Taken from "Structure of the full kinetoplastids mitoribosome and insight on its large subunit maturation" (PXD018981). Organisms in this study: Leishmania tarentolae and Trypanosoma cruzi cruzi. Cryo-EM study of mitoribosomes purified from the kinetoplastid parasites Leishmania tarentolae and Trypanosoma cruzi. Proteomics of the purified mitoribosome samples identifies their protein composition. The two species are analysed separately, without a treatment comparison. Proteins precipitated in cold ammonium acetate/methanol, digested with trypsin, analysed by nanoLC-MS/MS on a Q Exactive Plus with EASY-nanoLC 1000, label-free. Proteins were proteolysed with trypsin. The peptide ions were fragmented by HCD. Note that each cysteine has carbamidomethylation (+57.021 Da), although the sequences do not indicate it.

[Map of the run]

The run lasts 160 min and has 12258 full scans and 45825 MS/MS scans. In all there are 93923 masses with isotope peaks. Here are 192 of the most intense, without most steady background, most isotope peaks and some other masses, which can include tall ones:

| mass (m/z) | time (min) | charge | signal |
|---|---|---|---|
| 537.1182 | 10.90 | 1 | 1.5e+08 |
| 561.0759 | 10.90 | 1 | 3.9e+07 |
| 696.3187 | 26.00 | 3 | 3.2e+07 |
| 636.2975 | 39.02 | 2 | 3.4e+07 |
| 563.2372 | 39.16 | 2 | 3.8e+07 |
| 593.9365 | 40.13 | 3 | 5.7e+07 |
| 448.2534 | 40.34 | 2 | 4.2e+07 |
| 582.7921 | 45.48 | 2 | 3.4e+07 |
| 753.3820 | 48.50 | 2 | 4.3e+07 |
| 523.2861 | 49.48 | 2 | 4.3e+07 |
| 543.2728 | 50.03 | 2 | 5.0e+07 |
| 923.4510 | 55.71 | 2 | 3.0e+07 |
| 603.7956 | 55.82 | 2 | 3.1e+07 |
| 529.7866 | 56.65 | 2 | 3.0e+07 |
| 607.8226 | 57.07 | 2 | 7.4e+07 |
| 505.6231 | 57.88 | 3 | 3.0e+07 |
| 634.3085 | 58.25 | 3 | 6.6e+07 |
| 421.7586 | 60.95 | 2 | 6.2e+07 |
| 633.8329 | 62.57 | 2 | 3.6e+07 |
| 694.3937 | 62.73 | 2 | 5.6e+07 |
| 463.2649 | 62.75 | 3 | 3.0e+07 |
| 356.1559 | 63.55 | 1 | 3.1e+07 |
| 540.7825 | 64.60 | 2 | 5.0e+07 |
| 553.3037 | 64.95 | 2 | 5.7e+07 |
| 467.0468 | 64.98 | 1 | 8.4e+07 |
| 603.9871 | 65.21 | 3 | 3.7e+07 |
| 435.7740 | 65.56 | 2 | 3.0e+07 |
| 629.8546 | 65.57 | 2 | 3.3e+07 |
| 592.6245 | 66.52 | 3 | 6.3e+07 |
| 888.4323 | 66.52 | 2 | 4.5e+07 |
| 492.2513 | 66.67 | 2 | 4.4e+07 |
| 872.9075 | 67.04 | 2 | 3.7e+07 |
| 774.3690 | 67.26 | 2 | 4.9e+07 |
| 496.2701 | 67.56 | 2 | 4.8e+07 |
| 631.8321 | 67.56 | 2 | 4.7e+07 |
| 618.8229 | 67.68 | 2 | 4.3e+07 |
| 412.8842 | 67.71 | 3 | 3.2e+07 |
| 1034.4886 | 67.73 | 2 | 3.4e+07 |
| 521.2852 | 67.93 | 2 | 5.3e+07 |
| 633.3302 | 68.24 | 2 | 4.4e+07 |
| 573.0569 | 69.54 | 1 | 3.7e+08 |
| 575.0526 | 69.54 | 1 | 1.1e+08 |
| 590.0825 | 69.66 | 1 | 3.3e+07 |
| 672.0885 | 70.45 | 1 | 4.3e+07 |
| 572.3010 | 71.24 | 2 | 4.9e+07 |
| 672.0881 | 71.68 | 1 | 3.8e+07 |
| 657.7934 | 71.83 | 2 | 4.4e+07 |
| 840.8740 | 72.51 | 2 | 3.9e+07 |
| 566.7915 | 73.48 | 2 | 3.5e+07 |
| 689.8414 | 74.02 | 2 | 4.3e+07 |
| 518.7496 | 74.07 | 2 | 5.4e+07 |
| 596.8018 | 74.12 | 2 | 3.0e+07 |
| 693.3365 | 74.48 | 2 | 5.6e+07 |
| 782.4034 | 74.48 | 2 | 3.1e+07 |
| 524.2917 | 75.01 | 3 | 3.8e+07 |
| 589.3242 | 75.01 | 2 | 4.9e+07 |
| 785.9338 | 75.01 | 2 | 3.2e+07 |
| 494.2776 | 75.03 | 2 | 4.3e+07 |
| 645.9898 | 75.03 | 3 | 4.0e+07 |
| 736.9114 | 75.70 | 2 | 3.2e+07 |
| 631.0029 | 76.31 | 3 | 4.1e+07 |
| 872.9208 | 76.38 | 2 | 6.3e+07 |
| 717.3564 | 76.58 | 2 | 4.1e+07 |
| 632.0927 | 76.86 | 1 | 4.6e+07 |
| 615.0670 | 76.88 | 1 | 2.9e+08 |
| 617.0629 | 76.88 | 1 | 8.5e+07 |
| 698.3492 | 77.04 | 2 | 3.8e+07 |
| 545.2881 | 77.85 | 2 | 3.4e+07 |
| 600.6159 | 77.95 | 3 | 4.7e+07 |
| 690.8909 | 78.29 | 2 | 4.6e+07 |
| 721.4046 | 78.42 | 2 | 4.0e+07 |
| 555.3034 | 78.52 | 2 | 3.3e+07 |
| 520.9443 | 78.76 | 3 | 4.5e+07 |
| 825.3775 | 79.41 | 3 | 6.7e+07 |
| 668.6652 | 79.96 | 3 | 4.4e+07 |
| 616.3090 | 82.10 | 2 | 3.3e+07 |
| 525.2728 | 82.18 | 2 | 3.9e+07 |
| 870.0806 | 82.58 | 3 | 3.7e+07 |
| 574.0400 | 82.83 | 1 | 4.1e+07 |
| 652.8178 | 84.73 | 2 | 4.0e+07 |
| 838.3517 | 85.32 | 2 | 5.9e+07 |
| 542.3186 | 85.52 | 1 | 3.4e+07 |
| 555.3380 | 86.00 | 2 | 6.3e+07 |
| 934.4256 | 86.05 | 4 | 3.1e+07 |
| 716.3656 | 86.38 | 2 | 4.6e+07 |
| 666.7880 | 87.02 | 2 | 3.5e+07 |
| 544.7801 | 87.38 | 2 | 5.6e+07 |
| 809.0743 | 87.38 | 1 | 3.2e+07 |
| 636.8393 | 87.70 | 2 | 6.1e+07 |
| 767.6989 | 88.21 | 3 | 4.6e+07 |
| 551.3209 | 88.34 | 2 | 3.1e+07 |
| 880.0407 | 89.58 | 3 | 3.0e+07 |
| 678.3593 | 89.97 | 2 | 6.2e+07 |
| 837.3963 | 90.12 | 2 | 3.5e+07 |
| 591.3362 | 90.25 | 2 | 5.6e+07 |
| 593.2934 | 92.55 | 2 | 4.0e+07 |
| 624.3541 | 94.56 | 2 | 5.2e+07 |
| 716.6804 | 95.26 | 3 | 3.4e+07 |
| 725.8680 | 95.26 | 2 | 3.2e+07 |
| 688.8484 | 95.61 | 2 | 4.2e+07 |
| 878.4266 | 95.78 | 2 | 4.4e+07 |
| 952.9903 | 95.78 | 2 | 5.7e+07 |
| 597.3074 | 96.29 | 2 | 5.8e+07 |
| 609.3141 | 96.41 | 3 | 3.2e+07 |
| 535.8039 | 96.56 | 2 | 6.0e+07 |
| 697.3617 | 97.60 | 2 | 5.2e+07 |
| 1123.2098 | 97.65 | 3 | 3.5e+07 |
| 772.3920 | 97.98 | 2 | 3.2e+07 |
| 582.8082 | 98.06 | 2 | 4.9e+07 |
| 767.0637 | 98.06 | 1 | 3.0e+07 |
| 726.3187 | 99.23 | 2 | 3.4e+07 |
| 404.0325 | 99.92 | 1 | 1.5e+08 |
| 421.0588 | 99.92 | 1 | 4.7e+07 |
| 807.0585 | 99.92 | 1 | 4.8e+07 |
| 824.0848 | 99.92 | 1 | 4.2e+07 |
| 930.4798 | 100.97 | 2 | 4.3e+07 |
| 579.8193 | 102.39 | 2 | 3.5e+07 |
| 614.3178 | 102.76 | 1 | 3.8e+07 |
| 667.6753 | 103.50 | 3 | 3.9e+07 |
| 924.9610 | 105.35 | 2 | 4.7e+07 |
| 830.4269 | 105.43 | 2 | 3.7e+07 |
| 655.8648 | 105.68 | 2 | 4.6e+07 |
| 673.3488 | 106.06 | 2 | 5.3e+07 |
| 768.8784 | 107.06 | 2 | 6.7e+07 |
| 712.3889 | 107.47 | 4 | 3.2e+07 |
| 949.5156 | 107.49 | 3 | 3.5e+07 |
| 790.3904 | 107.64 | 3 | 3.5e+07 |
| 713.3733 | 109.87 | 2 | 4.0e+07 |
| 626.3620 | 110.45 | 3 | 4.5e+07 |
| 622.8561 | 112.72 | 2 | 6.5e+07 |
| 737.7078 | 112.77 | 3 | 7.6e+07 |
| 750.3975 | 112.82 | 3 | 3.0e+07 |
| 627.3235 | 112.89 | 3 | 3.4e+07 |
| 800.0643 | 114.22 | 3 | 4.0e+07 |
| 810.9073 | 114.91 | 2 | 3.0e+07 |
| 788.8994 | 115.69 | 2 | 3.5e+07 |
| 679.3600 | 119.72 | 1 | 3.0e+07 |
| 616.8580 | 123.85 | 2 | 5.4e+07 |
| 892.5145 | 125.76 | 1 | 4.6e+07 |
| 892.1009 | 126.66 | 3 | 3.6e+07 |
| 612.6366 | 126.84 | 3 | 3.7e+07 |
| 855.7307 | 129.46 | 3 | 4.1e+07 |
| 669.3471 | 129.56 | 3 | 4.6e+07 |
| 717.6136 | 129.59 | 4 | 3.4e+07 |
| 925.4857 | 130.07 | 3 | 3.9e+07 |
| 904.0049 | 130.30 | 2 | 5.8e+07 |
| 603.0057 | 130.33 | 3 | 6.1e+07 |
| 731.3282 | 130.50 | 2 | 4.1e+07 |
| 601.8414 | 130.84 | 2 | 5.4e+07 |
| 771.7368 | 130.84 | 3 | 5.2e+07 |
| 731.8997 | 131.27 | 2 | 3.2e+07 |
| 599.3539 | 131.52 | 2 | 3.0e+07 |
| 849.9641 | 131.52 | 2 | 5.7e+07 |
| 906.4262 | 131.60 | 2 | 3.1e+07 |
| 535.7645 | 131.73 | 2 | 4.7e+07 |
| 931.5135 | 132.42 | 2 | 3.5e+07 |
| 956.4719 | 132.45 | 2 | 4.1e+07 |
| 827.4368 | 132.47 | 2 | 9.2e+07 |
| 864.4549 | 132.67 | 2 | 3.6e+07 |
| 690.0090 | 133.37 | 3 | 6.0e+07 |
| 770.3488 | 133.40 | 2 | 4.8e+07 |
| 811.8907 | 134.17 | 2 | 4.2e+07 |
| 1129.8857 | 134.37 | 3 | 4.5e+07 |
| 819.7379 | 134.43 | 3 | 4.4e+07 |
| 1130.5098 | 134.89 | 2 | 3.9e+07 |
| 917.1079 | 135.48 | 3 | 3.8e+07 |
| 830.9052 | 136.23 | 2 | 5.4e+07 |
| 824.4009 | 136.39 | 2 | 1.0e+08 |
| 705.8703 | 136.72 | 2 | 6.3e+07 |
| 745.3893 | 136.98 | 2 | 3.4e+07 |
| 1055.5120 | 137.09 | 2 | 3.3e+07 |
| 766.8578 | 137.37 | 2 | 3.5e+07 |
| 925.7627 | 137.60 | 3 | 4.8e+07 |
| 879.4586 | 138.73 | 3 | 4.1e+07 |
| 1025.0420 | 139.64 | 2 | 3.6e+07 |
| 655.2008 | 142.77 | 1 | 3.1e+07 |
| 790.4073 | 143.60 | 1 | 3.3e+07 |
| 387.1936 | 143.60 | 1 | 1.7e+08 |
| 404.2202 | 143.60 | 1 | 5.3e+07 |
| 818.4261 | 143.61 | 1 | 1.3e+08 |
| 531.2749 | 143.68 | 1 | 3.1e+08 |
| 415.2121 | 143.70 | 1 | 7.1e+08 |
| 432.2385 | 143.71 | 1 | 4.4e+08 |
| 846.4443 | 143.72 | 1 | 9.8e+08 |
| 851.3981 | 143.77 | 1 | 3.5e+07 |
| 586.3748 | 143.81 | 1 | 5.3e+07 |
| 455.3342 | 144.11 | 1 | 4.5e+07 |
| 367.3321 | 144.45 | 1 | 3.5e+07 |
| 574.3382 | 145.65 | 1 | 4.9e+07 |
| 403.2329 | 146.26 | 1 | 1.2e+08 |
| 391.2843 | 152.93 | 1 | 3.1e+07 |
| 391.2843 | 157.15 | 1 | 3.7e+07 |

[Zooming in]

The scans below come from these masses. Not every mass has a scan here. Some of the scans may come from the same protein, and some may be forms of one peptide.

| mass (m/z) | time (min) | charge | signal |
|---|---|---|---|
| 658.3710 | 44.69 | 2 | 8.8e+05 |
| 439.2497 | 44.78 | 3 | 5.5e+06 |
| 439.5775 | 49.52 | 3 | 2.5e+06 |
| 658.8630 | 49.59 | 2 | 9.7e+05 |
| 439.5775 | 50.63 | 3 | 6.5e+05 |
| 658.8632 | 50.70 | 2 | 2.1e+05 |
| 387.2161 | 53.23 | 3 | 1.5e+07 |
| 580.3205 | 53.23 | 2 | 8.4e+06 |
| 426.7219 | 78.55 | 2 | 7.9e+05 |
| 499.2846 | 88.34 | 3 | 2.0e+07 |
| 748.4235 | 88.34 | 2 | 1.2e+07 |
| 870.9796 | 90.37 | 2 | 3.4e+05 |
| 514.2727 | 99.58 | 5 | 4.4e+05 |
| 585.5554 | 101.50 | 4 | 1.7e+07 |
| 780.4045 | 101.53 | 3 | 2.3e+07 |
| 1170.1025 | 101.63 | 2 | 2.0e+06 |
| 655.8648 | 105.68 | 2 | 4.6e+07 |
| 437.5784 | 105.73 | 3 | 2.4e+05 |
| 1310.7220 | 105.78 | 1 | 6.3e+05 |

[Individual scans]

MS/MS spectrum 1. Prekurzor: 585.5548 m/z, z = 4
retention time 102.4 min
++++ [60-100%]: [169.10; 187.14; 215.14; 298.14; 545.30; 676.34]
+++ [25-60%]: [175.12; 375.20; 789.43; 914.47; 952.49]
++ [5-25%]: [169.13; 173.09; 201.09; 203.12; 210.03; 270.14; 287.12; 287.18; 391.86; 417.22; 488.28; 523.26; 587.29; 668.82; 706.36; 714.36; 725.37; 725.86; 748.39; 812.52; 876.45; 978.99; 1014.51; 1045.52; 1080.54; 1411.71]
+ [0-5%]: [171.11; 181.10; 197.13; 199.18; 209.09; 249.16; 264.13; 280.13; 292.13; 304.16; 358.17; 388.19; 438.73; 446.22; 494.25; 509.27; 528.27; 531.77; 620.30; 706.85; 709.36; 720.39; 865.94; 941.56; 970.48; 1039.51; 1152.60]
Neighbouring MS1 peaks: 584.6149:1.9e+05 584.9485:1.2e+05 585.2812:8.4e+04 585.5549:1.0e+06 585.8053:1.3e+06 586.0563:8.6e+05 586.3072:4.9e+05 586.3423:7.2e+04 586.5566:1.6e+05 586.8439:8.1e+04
Candidate: LTPAEPYRPPHQYLMGLAER
Probability: 0.99
Competing matches: none
Source protein: Uncharacterized protein (LtaPh_0801200, A0A640KAH6)
Fragment ions:
169.10  internal-PA
171.11  internal-GL
173.09  internal-AE-CO
175.12  y1
187.14  a2
197.13  b2-H2O
201.09  internal-AE
215.14  b2
264.13  internal-QY-CO
270.14  internal-TPA
280.13  internal-PAE-H2O
292.13  internal-QY
298.14  internal-PAE
304.16  y2
358.17  y3-NH3
375.20  y3
417.22  internal-PYR
488.28  y4
528.27  y5-NH3
531.77  y9-H2O++
545.30  y5
676.34  y6
706.36  y12++
714.36  internal-PAEPYR
748.39  internal-PYRPPH
789.43  y7
865.94  y14++
914.47  y15++
952.49  y8
970.48  y16-NH3++
978.99  y16++
1014.51  y17++
1080.54  y9
1411.71  y12

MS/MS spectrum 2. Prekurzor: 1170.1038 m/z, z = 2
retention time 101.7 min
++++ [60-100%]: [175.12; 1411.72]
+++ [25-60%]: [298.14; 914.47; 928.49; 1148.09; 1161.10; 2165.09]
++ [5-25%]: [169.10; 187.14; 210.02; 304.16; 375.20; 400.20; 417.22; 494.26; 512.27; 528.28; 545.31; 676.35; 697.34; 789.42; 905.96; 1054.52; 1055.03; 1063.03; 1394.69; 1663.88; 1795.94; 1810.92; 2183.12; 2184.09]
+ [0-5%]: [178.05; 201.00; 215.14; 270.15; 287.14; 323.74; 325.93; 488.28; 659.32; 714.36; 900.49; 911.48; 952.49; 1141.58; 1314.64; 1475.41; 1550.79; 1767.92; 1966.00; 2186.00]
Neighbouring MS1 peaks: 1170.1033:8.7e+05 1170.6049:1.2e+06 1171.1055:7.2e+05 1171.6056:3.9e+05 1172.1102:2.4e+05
Same neutral mass as scan 1, at another charge. Recurring here: scan 1's y3, y4, y5, y6, y7, y8, y12 and y15++.
Candidate: LTPAEPYRPPHQYLMGLAER
Probability: 0.99
Competing matches: none
Source protein: Uncharacterized protein (LtaPh_0801200, A0A640KAH6)
Fragment ions:
169.10  internal-PA
175.12  y1
187.14  a2
215.14  b2
270.15  internal-TPA
287.14  y2-NH3
298.14  internal-PAE
304.16  y2
375.20  y3
417.22  internal-PYR
488.28  y4
494.26  b5-H2O
512.27  b5
528.28  y5-NH3
545.31  y5
659.32  y6-NH3
676.35  y6
714.36  internal-PAEPYR
789.42  y7
900.49  a8
905.96  y15-NH3++
914.47  y15++
928.49  b8
952.49  y8
1054.52  y18-NH3++
1063.03  y18++
1161.10  precursor-H2O++
1314.64  y11
1394.69  y12-NH3
1411.72  y12
1550.79  b13
1663.88  b14
1810.92  y15-NH3
2165.09  b19

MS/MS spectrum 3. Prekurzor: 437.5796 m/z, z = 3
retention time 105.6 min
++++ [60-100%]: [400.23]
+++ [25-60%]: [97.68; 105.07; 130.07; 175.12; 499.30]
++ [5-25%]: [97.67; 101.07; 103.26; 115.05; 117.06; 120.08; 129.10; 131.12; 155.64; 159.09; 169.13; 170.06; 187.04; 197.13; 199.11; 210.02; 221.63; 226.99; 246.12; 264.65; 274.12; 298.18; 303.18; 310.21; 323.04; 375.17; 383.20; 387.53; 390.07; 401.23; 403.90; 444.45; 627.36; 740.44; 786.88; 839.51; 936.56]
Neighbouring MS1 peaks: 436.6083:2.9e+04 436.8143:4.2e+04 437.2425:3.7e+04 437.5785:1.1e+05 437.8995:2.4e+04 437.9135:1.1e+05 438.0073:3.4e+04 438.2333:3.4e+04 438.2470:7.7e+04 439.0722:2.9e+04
Candidate: SWTPVLQVPQR
Probability: 0.99
Competing matches: none
Source protein: Uncharacterized protein (LtaPh_0801200, A0A640KAH6)
Fragment ions:
101.07  imm Q
159.09  imm W
169.13  internal-PV-CO
175.12  y1
197.13  internal-PV
199.11  internal-TP
246.12  a2
274.12  b2
298.18  internal-TPV
303.18  y2
310.21  internal-PVL
375.17  b3
383.20  y3-NH3
400.23  y3
499.30  y4
627.36  y5
740.44  y6
839.51  y7
936.56  y8

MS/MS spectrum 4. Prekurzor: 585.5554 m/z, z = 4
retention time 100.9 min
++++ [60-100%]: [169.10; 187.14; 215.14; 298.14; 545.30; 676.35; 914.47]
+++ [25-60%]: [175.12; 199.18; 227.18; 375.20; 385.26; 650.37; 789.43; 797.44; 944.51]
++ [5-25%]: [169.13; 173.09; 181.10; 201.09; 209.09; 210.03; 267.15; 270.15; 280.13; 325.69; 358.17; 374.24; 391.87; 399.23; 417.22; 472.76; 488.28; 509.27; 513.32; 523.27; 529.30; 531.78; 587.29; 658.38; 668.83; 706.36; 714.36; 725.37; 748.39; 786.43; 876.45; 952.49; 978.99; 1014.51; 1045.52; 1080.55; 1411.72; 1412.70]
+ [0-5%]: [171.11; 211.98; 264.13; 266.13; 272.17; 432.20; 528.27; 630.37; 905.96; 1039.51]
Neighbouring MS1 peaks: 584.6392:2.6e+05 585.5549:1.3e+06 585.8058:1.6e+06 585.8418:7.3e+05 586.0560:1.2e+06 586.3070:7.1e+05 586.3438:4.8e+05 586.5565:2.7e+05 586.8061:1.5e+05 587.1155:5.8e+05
The same neutral mass as scan 2, at another charge. The peaks in common include scan 2's y3, y4, y5, y6, y7, y8, y12 and y15++.
Candidate: LTPAEPYRPPHQYLMGLAER
Probability: 0.99
Competing matches: none
Source protein: Uncharacterized protein (LtaPh_0801200, A0A640KAH6)
Fragment ions:
169.10  internal-PA
171.11  internal-GL
173.09  internal-AE-CO
175.12  y1
187.14  a2
201.09  internal-AE
215.14  b2
266.13  internal-HQ
270.15  internal-TPA
280.13  internal-PAE-H2O
298.14  internal-PAE
358.17  y3-NH3
375.20  y3
417.22  internal-PYR
488.28  y4
531.78  y9-H2O++
545.30  y5
676.35  y6
706.36  y12++
714.36  internal-PAEPYR
748.39  internal-PYRPPH
789.43  y7
905.96  y15-NH3++
914.47  y15++
952.49  y8
978.99  y16++
1014.51  y17++
1080.55  y9
1411.72  y12

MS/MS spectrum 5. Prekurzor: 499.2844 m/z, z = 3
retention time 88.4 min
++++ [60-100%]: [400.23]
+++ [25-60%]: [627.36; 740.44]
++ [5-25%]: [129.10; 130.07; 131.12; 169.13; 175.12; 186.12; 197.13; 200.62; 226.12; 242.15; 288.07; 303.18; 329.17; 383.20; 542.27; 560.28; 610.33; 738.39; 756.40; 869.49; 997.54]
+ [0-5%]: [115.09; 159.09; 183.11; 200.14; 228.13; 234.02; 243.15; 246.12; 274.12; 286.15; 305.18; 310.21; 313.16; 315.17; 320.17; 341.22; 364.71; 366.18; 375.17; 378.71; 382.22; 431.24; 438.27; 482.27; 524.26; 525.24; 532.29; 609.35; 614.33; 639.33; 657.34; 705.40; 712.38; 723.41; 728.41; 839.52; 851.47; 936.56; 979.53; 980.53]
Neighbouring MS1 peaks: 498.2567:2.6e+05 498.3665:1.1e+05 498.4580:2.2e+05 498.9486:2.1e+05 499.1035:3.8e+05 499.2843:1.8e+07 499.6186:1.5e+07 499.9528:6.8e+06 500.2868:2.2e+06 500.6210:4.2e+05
Relative to scan 3, this peptide measures about 185.11 Da heavier. The peaks in common include scan 3's y1, y2, y3, y5, y6, y7 and y8. Shifted by that mass: scan 3's b3 to 560.28 (b5 here).
Candidate: GKSWTPVLQVPQR
Probability: 0.98
Competing matches: none
Source protein: Uncharacterized protein (LtaPh_0801200, A0A640KAH6)
Fragment ions:
159.09  imm W
169.13  internal-PV-CO
175.12  y1
186.12  b2
197.13  internal-PV
200.14  internal-QV-CO
200.62  y3++
226.12  internal-PQ
228.13  internal-QV
242.15  internal-LQ
246.12  internal-SW-CO
274.12  internal-SW
286.15  y2-NH3
303.18  y2
310.21  internal-PVL
320.17  b6-H2O++
329.17  b6++
341.22  internal-VLQ
375.17  internal-SWT
378.71  b7++
382.22  y3-H2O
383.20  y3-NH3
400.23  y3
438.27  internal-PVLQ
482.27  y4-NH3
532.29  a5
542.27  b5-H2O
560.28  b5
610.33  y5-NH3
627.36  y5
639.33  b6-H2O
657.34  b6
723.41  y6-NH3
728.41  a7
738.39  b7-H2O
740.44  y6
756.40  b7
839.52  y7
851.47  b8-H2O
869.49  b8
936.56  y8
979.53  b9-H2O
997.54  b9

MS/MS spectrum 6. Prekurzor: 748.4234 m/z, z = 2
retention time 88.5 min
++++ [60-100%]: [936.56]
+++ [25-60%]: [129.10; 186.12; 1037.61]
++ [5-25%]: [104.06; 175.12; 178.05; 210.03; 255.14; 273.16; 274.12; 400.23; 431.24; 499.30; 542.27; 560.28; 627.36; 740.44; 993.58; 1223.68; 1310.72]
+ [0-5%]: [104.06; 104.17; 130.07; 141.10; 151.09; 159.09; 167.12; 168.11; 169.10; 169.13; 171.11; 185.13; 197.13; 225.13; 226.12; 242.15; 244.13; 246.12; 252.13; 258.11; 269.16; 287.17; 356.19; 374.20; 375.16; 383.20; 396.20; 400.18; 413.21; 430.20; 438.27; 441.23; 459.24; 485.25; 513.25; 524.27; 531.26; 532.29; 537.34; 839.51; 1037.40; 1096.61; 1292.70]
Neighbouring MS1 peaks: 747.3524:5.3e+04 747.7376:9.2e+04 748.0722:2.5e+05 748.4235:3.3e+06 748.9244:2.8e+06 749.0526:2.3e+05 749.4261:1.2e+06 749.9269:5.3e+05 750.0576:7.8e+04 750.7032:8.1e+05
Same neutral mass as scan 5, in a different charge state and at about the same time. The peaks in common include scan 5's b2, b5, y1, y3, y5, y6, y7 and y8.
Candidate: GKSWTPVLQVPQR
Probability: 0.99
Competing matches: none
Source protein: Uncharacterized protein (LtaPh_0801200, A0A640KAH6)
Fragment ions:
159.09  imm W
168.11  b2-H2O
169.10  b2-NH3
169.13  internal-PV-CO
175.12  y1
186.12  b2
197.13  internal-PV
226.12  internal-PQ
242.15  internal-LQ
246.12  internal-SW-CO
255.14  b3-H2O
273.16  b3
274.12  internal-SW
375.16  internal-SWT
383.20  y3-NH3
400.23  y3
431.24  a4
438.27  internal-PVLQ
441.23  b4-H2O
459.24  b4
499.30  y4
532.29  a5
537.34  internal-PVLQV
542.27  b5-H2O
560.28  b5
627.36  y5
740.44  y6
839.51  y7
936.56  y8
1037.61  y9
1096.61  b10
1223.68  y10
1310.72  y11

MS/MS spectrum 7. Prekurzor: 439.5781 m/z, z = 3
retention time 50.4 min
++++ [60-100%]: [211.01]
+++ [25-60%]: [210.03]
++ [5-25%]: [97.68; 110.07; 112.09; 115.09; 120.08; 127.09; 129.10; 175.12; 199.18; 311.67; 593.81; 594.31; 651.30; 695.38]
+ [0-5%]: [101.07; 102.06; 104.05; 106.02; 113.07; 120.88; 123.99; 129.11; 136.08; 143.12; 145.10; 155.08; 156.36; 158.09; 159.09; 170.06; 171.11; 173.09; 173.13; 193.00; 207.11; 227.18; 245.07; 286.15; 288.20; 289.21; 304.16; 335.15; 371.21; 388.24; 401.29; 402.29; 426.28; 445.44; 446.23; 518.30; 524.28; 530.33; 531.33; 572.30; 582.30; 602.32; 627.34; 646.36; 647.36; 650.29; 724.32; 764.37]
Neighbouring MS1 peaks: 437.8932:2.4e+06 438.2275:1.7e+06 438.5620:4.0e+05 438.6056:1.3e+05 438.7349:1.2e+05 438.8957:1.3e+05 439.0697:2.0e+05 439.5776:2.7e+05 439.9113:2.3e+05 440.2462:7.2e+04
Candidate: LGVRPGN(deam)SFGRR
Probability: 0.98
Competing matches: none
Source protein: Uncharacterized protein (LtaPh_0801200, A0A640KAH6)
Fragment ions:
112.09  imm R-NH3
120.08  imm F
143.12  a2
158.09  y1-NH3
171.11  b2
175.12  y1
311.67  y5++
371.21  y3-NH3
388.24  y3
426.28  b4
446.23  y8++
524.28  y9++
593.81  y11-NH3++
594.31  y11-NH3++ iso1
602.32  y11++
695.38  b7

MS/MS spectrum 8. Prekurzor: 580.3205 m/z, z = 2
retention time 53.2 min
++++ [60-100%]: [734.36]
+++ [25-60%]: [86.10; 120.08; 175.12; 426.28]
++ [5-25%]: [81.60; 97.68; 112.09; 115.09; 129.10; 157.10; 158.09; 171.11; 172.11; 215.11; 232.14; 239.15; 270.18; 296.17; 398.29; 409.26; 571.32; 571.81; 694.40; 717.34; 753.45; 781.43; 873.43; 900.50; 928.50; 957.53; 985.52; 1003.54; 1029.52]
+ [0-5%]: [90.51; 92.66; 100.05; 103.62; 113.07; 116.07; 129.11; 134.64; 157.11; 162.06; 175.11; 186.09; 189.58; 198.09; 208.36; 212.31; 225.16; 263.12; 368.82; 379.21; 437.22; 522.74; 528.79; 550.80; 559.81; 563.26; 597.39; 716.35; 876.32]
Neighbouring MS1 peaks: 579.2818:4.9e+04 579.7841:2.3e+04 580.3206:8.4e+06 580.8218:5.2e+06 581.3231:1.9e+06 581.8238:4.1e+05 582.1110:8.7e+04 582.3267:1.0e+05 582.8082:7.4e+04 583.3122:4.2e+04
Compared with scan 7, the neutral mass is about 157.09 Da lighter. Shared peaks include that scan's b2, b4 and y1.
Candidate: LGVRPGNSFGR
Probability: 0.99
Competing matches: none
Source protein: Uncharacterized protein (LtaPh_0801200, A0A640KAH6)
Fragment ions:
86.10  imm L/I
112.09  imm R-NH3
120.08  imm F
129.10  internal-GV-CO
129.11  imm R
157.10  internal-GV
157.11  y1-H2O
158.09  y1-NH3
171.11  b2
175.12  y1
215.11  y2-NH3
232.14  y2
270.18  b3
379.21  y3
398.29  a4
409.26  b4-NH3
426.28  b4
437.22  y8-NH3++
563.26  y5-NH3
571.32  precursor-H2O++
571.81  precursor-NH3++
694.40  b7
716.35  y7-H2O
717.34  y7-NH3
734.36  y7
781.43  b8
873.43  y8-NH3
900.50  a9
928.50  b9
957.53  a10
985.52  b10
1029.52  y10-NH3

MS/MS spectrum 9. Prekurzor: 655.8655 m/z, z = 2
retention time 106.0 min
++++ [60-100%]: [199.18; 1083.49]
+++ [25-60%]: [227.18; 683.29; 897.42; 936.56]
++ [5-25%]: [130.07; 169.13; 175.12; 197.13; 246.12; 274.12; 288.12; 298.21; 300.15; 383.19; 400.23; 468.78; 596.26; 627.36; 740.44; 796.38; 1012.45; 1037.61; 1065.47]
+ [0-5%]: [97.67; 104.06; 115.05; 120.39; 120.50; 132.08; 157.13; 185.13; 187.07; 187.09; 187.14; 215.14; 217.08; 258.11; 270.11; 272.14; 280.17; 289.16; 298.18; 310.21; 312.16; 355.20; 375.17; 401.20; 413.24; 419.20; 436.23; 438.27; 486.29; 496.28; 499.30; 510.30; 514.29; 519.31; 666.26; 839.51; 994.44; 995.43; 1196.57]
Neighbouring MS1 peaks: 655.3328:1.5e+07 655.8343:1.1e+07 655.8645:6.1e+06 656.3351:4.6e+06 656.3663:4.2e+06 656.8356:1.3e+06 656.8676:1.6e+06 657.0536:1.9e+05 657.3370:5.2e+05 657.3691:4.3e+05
The same neutral mass as scan 3, at another charge and at about the same time. The peaks in common include that scan's b3, y1, y3, y4, y5, y6, y7 and y8.
Candidate: SWTPVLQVPQR
Probability: 0.99
Competing matches: none
Source protein: Uncharacterized protein (LtaPh_0801200, A0A640KAH6)
Fragment ions:
175.12  y1
246.12  a2
274.12  b2
280.17  internal-TPV-H2O
298.18  internal-TPV
310.21  internal-PVL
375.17  b3
400.23  y3
438.27  internal-PVLQ
468.78  y8++
499.30  y4
510.30  y9-H2O++
519.31  y9++
627.36  y5
740.44  y6
839.51  y7
936.56  y8
1037.61  y9
Likely co-fragmented peptide: LLADTLSCFNR/2 at m/z 655.33, with b2 227.18, y2 289.16, b3 298.21, b4 413.24, y3 436.23, b5 514.29, y4 596.26, y5 683.29, y6 796.38, y7 897.42, y8 1012.45, y9 1083.49, y10 1196.57

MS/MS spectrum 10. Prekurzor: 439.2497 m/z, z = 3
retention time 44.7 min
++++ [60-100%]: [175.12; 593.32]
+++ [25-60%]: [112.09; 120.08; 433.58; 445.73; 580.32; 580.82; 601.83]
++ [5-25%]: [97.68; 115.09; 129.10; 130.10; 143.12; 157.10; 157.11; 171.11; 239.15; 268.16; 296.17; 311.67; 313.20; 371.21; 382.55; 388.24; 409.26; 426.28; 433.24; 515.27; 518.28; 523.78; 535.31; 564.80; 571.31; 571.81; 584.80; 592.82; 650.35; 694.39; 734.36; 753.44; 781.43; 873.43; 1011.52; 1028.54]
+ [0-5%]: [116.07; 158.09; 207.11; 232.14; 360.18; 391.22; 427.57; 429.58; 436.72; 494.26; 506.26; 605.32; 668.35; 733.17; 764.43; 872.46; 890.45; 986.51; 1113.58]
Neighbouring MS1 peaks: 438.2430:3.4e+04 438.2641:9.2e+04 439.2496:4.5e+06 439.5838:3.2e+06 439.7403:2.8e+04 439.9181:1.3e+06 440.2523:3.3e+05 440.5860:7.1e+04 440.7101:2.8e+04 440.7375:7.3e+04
Compared with scan 7, the neutral mass is about 0.99 Da lighter. Recurring here: scan 7's b2, b4, y1, y3 and y5++. Shifted by that mass, divided by the ion's charge: scan 7's b7 to 694.39, y8++ to 445.73, y9++ to 523.78, y11++ to 601.83.
Candidate: LGVRPGNSFGRR
Probability: 0.99
Competing matches: none
Source protein: Uncharacterized protein (LtaPh_0801200, A0A640KAH6)
Fragment ions:
112.09  imm R-NH3
120.08  imm F
129.10  internal-GV-CO
143.12  a2
157.10  internal-GV
157.11  y1-H2O
158.09  y1-NH3
171.11  b2
175.12  y1
268.16  y4++
311.67  y5++
313.20  internal-GVR
360.18  y6-NH3++
371.21  y3-NH3
382.55  y10+++
388.24  y3
391.22  b8++
409.26  b4-NH3
426.28  b4
433.24  precursor-H2O+++
433.58  precursor-NH3+++
436.72  y8-H2O++
445.73  y8++
515.27  y9-NH3++
518.28  y4-NH3
523.78  y9++
535.31  y4
564.80  y10-NH3++
571.31  b11++
571.81  b11++ iso1
592.82  y11-H2O++
593.32  y11-NH3++
601.83  y11++
605.32  y5-NH3
694.39  b7
781.43  b8
872.46  y8-H2O
873.43  y8-NH3
890.45  y8

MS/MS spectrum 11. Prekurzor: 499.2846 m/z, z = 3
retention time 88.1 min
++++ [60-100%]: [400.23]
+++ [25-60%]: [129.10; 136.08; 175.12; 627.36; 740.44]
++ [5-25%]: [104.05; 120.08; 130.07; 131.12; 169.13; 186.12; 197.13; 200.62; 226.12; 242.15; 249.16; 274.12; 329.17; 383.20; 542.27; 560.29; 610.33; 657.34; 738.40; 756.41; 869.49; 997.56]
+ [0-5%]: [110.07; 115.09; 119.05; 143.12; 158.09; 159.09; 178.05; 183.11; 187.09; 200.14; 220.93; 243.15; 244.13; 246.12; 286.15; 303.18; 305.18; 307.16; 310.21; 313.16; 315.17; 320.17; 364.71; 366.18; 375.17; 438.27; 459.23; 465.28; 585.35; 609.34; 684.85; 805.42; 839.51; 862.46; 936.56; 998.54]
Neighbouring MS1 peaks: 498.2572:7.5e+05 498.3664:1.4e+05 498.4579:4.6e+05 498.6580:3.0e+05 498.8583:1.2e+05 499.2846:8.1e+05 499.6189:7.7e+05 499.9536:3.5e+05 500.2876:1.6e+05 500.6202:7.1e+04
Same neutral mass as scan 6, at another charge and at about the same time. Recurring here: that scan's b4, b5, y1, y3, y5, y6, y7 and y8.
Candidate: GKSWTPVLQVPQR
Probability: 0.99
Competing matches: none
Source protein: Uncharacterized protein (LtaPh_0801200, A0A640KAH6)
Fragment ions:
158.09  y1-NH3
159.09  imm W
169.13  internal-PV-CO
175.12  y1
186.12  b2
197.13  internal-PV
200.62  y3++
226.12  internal-PQ
242.15  internal-LQ
246.12  internal-SW-CO
274.12  internal-SW
286.15  y2-NH3
303.18  y2
310.21  internal-PVL
320.17  b6-H2O++
329.17  b6++
375.17  internal-SWT
383.20  y3-NH3
400.23  y3
438.27  internal-PVLQ
459.23  b4
542.27  b5-H2O
560.29  b5
610.33  y5-NH3
627.36  y5
657.34  b6
738.40  b7-H2O
740.44  y6
756.41  b7
839.51  y7
869.49  b8
936.56  y8

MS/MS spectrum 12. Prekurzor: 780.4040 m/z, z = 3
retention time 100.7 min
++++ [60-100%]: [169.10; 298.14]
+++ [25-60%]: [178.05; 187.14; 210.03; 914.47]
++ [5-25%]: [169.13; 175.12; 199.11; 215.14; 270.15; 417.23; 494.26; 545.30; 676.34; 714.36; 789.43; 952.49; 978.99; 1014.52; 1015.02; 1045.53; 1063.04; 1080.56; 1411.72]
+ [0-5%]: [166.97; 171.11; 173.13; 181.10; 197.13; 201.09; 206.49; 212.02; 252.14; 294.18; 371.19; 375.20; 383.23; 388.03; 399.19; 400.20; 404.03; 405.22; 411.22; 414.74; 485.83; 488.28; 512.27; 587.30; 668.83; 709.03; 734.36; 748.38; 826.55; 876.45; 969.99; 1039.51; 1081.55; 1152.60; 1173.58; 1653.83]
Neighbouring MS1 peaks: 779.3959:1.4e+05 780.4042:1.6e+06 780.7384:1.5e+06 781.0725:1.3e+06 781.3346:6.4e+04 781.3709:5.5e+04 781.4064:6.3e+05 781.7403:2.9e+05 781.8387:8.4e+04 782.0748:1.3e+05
The same neutral mass as scan 1, at another charge, but 2 min earlier. Shared peaks include that scan's y6, y7, y8, y9, y12, y15++, y16++ and y17++.
Candidate: LTPAEPYRPPHQYLMGLAER
Probability: 0.99
Competing matches: none
Source protein: Uncharacterized protein (LtaPh_0801200, A0A640KAH6)
Fragment ions:
169.10  internal-PA
171.11  internal-GL
175.12  y1
181.10  internal-TP-H2O
187.14  a2
197.13  b2-H2O
199.11  internal-TP
201.09  internal-AE
215.14  b2
252.14  internal-TPA-H2O
270.15  internal-TPA
294.18  b3-H2O
298.14  internal-PAE
371.19  internal-GLAE
375.20  y3
383.23  b4
399.19  internal-TPAE
417.23  internal-PYR
488.28  y4
494.26  b5-H2O
512.27  b5
545.30  y5
676.34  y6
709.03  y18+++
714.36  internal-PAEPYR
789.43  y7
914.47  y15++
952.49  y8
969.99  y16-H2O++
978.99  y16++
1014.52  y17++
1015.02  y17++ iso1
1063.04  y18++
1080.56  y9
1411.72  y12

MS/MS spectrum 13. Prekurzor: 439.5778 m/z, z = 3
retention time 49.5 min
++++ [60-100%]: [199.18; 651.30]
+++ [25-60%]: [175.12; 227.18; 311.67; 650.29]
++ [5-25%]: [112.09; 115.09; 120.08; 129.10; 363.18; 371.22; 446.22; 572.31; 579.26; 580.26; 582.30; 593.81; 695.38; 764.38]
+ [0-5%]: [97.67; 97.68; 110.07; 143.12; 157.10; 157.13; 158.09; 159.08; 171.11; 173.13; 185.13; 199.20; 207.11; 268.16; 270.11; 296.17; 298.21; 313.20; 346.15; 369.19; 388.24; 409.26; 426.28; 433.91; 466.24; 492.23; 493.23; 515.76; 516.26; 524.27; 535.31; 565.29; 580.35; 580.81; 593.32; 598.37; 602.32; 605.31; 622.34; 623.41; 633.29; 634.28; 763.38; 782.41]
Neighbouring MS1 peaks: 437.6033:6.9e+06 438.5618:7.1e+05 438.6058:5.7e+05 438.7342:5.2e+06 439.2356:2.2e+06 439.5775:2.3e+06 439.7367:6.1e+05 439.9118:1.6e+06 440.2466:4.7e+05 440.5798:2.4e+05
The same precursor as scan 7. The peaks in common include scan 7's b2, b4, b7, y1, y3, y5++, y8++ and y11++.
Candidate: LGVRPGN(deam)SFGRR
Probability: 0.99
Competing matches: none
Source protein: Uncharacterized protein (LtaPh_0801200, A0A640KAH6)
Fragment ions:
112.09  imm R-NH3
120.08  imm F
143.12  a2
158.09  y1-NH3
171.11  b2
175.12  y1
268.16  y4++
270.11  internal-PGN(deam)
311.67  y5++
313.20  internal-GVR
369.19  y6++
371.22  y3-NH3
388.24  y3
409.26  b4-NH3
426.28  b4
433.91  precursor-NH3+++
446.22  y8++
515.76  y9-NH3++
516.26  y9-NH3++ iso1
535.31  y4
565.29  y10-NH3++
593.32  y11-H2O++
593.81  y11-NH3++
602.32  y11++
605.31  y5-NH3
622.34  y5
695.38  b7
782.41  b8

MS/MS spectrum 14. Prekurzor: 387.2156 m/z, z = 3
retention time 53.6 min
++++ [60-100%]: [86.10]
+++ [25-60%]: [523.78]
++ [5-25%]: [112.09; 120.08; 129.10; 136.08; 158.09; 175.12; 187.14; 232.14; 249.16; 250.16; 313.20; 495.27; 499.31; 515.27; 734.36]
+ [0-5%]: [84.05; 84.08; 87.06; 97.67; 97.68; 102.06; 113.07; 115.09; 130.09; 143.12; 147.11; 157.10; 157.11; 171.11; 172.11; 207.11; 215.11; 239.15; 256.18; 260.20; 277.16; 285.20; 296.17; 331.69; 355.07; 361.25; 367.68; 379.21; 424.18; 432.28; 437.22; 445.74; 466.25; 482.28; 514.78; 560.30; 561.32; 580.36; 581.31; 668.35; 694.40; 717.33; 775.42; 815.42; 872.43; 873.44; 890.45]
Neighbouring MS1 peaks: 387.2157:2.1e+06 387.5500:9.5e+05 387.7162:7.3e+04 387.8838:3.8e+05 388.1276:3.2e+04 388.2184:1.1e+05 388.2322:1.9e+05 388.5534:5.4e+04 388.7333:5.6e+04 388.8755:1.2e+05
The same neutral mass as scan 8, at another charge and at about the same time. Recurring here: scan 8's b2, b7, y1, y2, y3 and y7.
Candidate: LGVRPGNSFGR
Probability: 0.99
Competing matches: none
Source protein: Uncharacterized protein (LtaPh_0801200, A0A640KAH6)
Fragment ions:
86.10  imm L/I
87.06  imm N
112.09  imm R-NH3
120.08  imm F
129.10  internal-GV-CO
143.12  a2
157.10  internal-GV
157.11  y1-H2O
158.09  y1-NH3
171.11  b2
175.12  y1
215.11  y2-NH3
232.14  y2
256.18  internal-VR
313.20  internal-GVR
367.68  y7++
379.21  y3
437.22  y8-NH3++
445.74  y8++
466.25  y4
495.27  y9++
514.78  y10-H2O++
515.27  y10-NH3++
523.78  y10++
580.36  b6
694.40  b7
717.33  y7-NH3
734.36  y7
873.44  y8-NH3

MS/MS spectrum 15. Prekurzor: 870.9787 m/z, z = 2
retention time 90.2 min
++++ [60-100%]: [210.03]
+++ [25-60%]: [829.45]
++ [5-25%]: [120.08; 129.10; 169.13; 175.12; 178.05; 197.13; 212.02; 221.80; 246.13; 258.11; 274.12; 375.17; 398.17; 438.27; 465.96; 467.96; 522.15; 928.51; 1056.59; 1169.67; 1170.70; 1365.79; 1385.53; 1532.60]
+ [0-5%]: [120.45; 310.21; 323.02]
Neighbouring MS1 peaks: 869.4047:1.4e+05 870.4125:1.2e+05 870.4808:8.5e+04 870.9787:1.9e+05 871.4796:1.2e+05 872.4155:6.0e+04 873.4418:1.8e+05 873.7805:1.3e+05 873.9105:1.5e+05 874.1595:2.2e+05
Candidate: SWTPVLQVPQRTAEK as its M+1 isotope
Probability: 0.90
Competing matches: none
Source protein: Uncharacterized protein (LtaPh_0801200, A0A640KAH6)
Fragment ions:
129.10  y1-H2O
246.13  a2
274.12  b2
310.21  internal-PVL
375.17  b3
438.27  internal-PVLQ
829.45  y7
928.51  y8
1056.59  y9
1169.67  y10
1365.79  y12

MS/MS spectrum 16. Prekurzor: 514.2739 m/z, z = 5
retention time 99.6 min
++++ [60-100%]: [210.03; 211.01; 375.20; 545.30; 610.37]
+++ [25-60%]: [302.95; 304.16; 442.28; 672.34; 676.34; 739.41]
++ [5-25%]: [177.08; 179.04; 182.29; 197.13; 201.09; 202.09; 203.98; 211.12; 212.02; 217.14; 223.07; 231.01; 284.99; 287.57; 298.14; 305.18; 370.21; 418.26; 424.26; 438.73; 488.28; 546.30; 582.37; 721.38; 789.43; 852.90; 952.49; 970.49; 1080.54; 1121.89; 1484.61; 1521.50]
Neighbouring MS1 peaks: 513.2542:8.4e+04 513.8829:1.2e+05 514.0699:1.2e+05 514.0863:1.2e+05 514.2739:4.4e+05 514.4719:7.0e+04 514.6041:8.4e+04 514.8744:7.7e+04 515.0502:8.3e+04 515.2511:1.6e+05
Candidate: ARLTPAEPYRPPHQYLMGLAER as its M+1 isotope
Probability: 0.99
Competing matches: none
Source protein: Uncharacterized protein (LtaPh_0801200, A0A640KAH6)
Fragment ions:
201.09  internal-AE
211.12  b2-NH3
298.14  internal-PAE
304.16  y2
375.20  y3
424.26  b4-H2O
442.28  b4
488.28  y4
545.30  y5
582.37  a6
610.37  b6
676.34  y6
739.41  b7
789.43  y7
952.49  y8
970.49  y16-NH3++
1080.54  y9

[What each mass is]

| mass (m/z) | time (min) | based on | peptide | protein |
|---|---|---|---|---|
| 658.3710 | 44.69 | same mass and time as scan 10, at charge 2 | LGVRPGNSFGRR | Uncharacterized protein (A0A640KAH6) |
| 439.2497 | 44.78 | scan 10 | LGVRPGNSFGRR | Uncharacterized protein (A0A640KAH6) |
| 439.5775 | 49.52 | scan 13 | LGVRPGN(deam)SFGRR | Uncharacterized protein (A0A640KAH6) |
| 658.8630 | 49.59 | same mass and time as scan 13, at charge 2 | LGVRPGN(deam)SFGRR | Uncharacterized protein (A0A640KAH6) |
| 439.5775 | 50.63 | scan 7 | LGVRPGN(deam)SFGRR | Uncharacterized protein (A0A640KAH6) |
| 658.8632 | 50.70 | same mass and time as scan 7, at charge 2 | LGVRPGN(deam)SFGRR | Uncharacterized protein (A0A640KAH6) |
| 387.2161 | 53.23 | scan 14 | LGVRPGNSFGR | Uncharacterized protein (A0A640KAH6) |
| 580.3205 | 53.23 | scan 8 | LGVRPGNSFGR | Uncharacterized protein (A0A640KAH6) |
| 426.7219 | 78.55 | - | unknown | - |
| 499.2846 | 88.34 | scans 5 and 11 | GKSWTPVLQVPQR | Uncharacterized protein (A0A640KAH6) |
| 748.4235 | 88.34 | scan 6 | GKSWTPVLQVPQR | Uncharacterized protein (A0A640KAH6) |
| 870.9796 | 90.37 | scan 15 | SWTPVLQVPQRTAEK as its M+1 isotope | Uncharacterized protein (A0A640KAH6) |
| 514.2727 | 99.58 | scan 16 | ARLTPAEPYRPPHQYLMGLAER as its M+1 isotope | Uncharacterized protein (A0A640KAH6) |
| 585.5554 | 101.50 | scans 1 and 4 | LTPAEPYRPPHQYLMGLAER | Uncharacterized protein (A0A640KAH6) |
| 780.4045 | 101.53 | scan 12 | LTPAEPYRPPHQYLMGLAER | Uncharacterized protein (A0A640KAH6) |
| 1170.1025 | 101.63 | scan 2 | LTPAEPYRPPHQYLMGLAER | Uncharacterized protein (A0A640KAH6) |
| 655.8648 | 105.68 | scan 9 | SWTPVLQVPQR | Uncharacterized protein (A0A640KAH6) |
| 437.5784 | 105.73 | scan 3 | SWTPVLQVPQR | Uncharacterized protein (A0A640KAH6) |
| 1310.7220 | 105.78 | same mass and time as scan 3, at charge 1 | SWTPVLQVPQR | Uncharacterized protein (A0A640KAH6) |

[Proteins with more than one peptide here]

- Scans 1, 2, 3, 4, 5, 6, 7, 8, 9, 10, 11, 12, 13, 14, 15 and 16: 7 peptides of Uncharacterized protein (LtaPh_0801200, A0A640KAH6). These scans cover residues 211-261 of its 269 residues.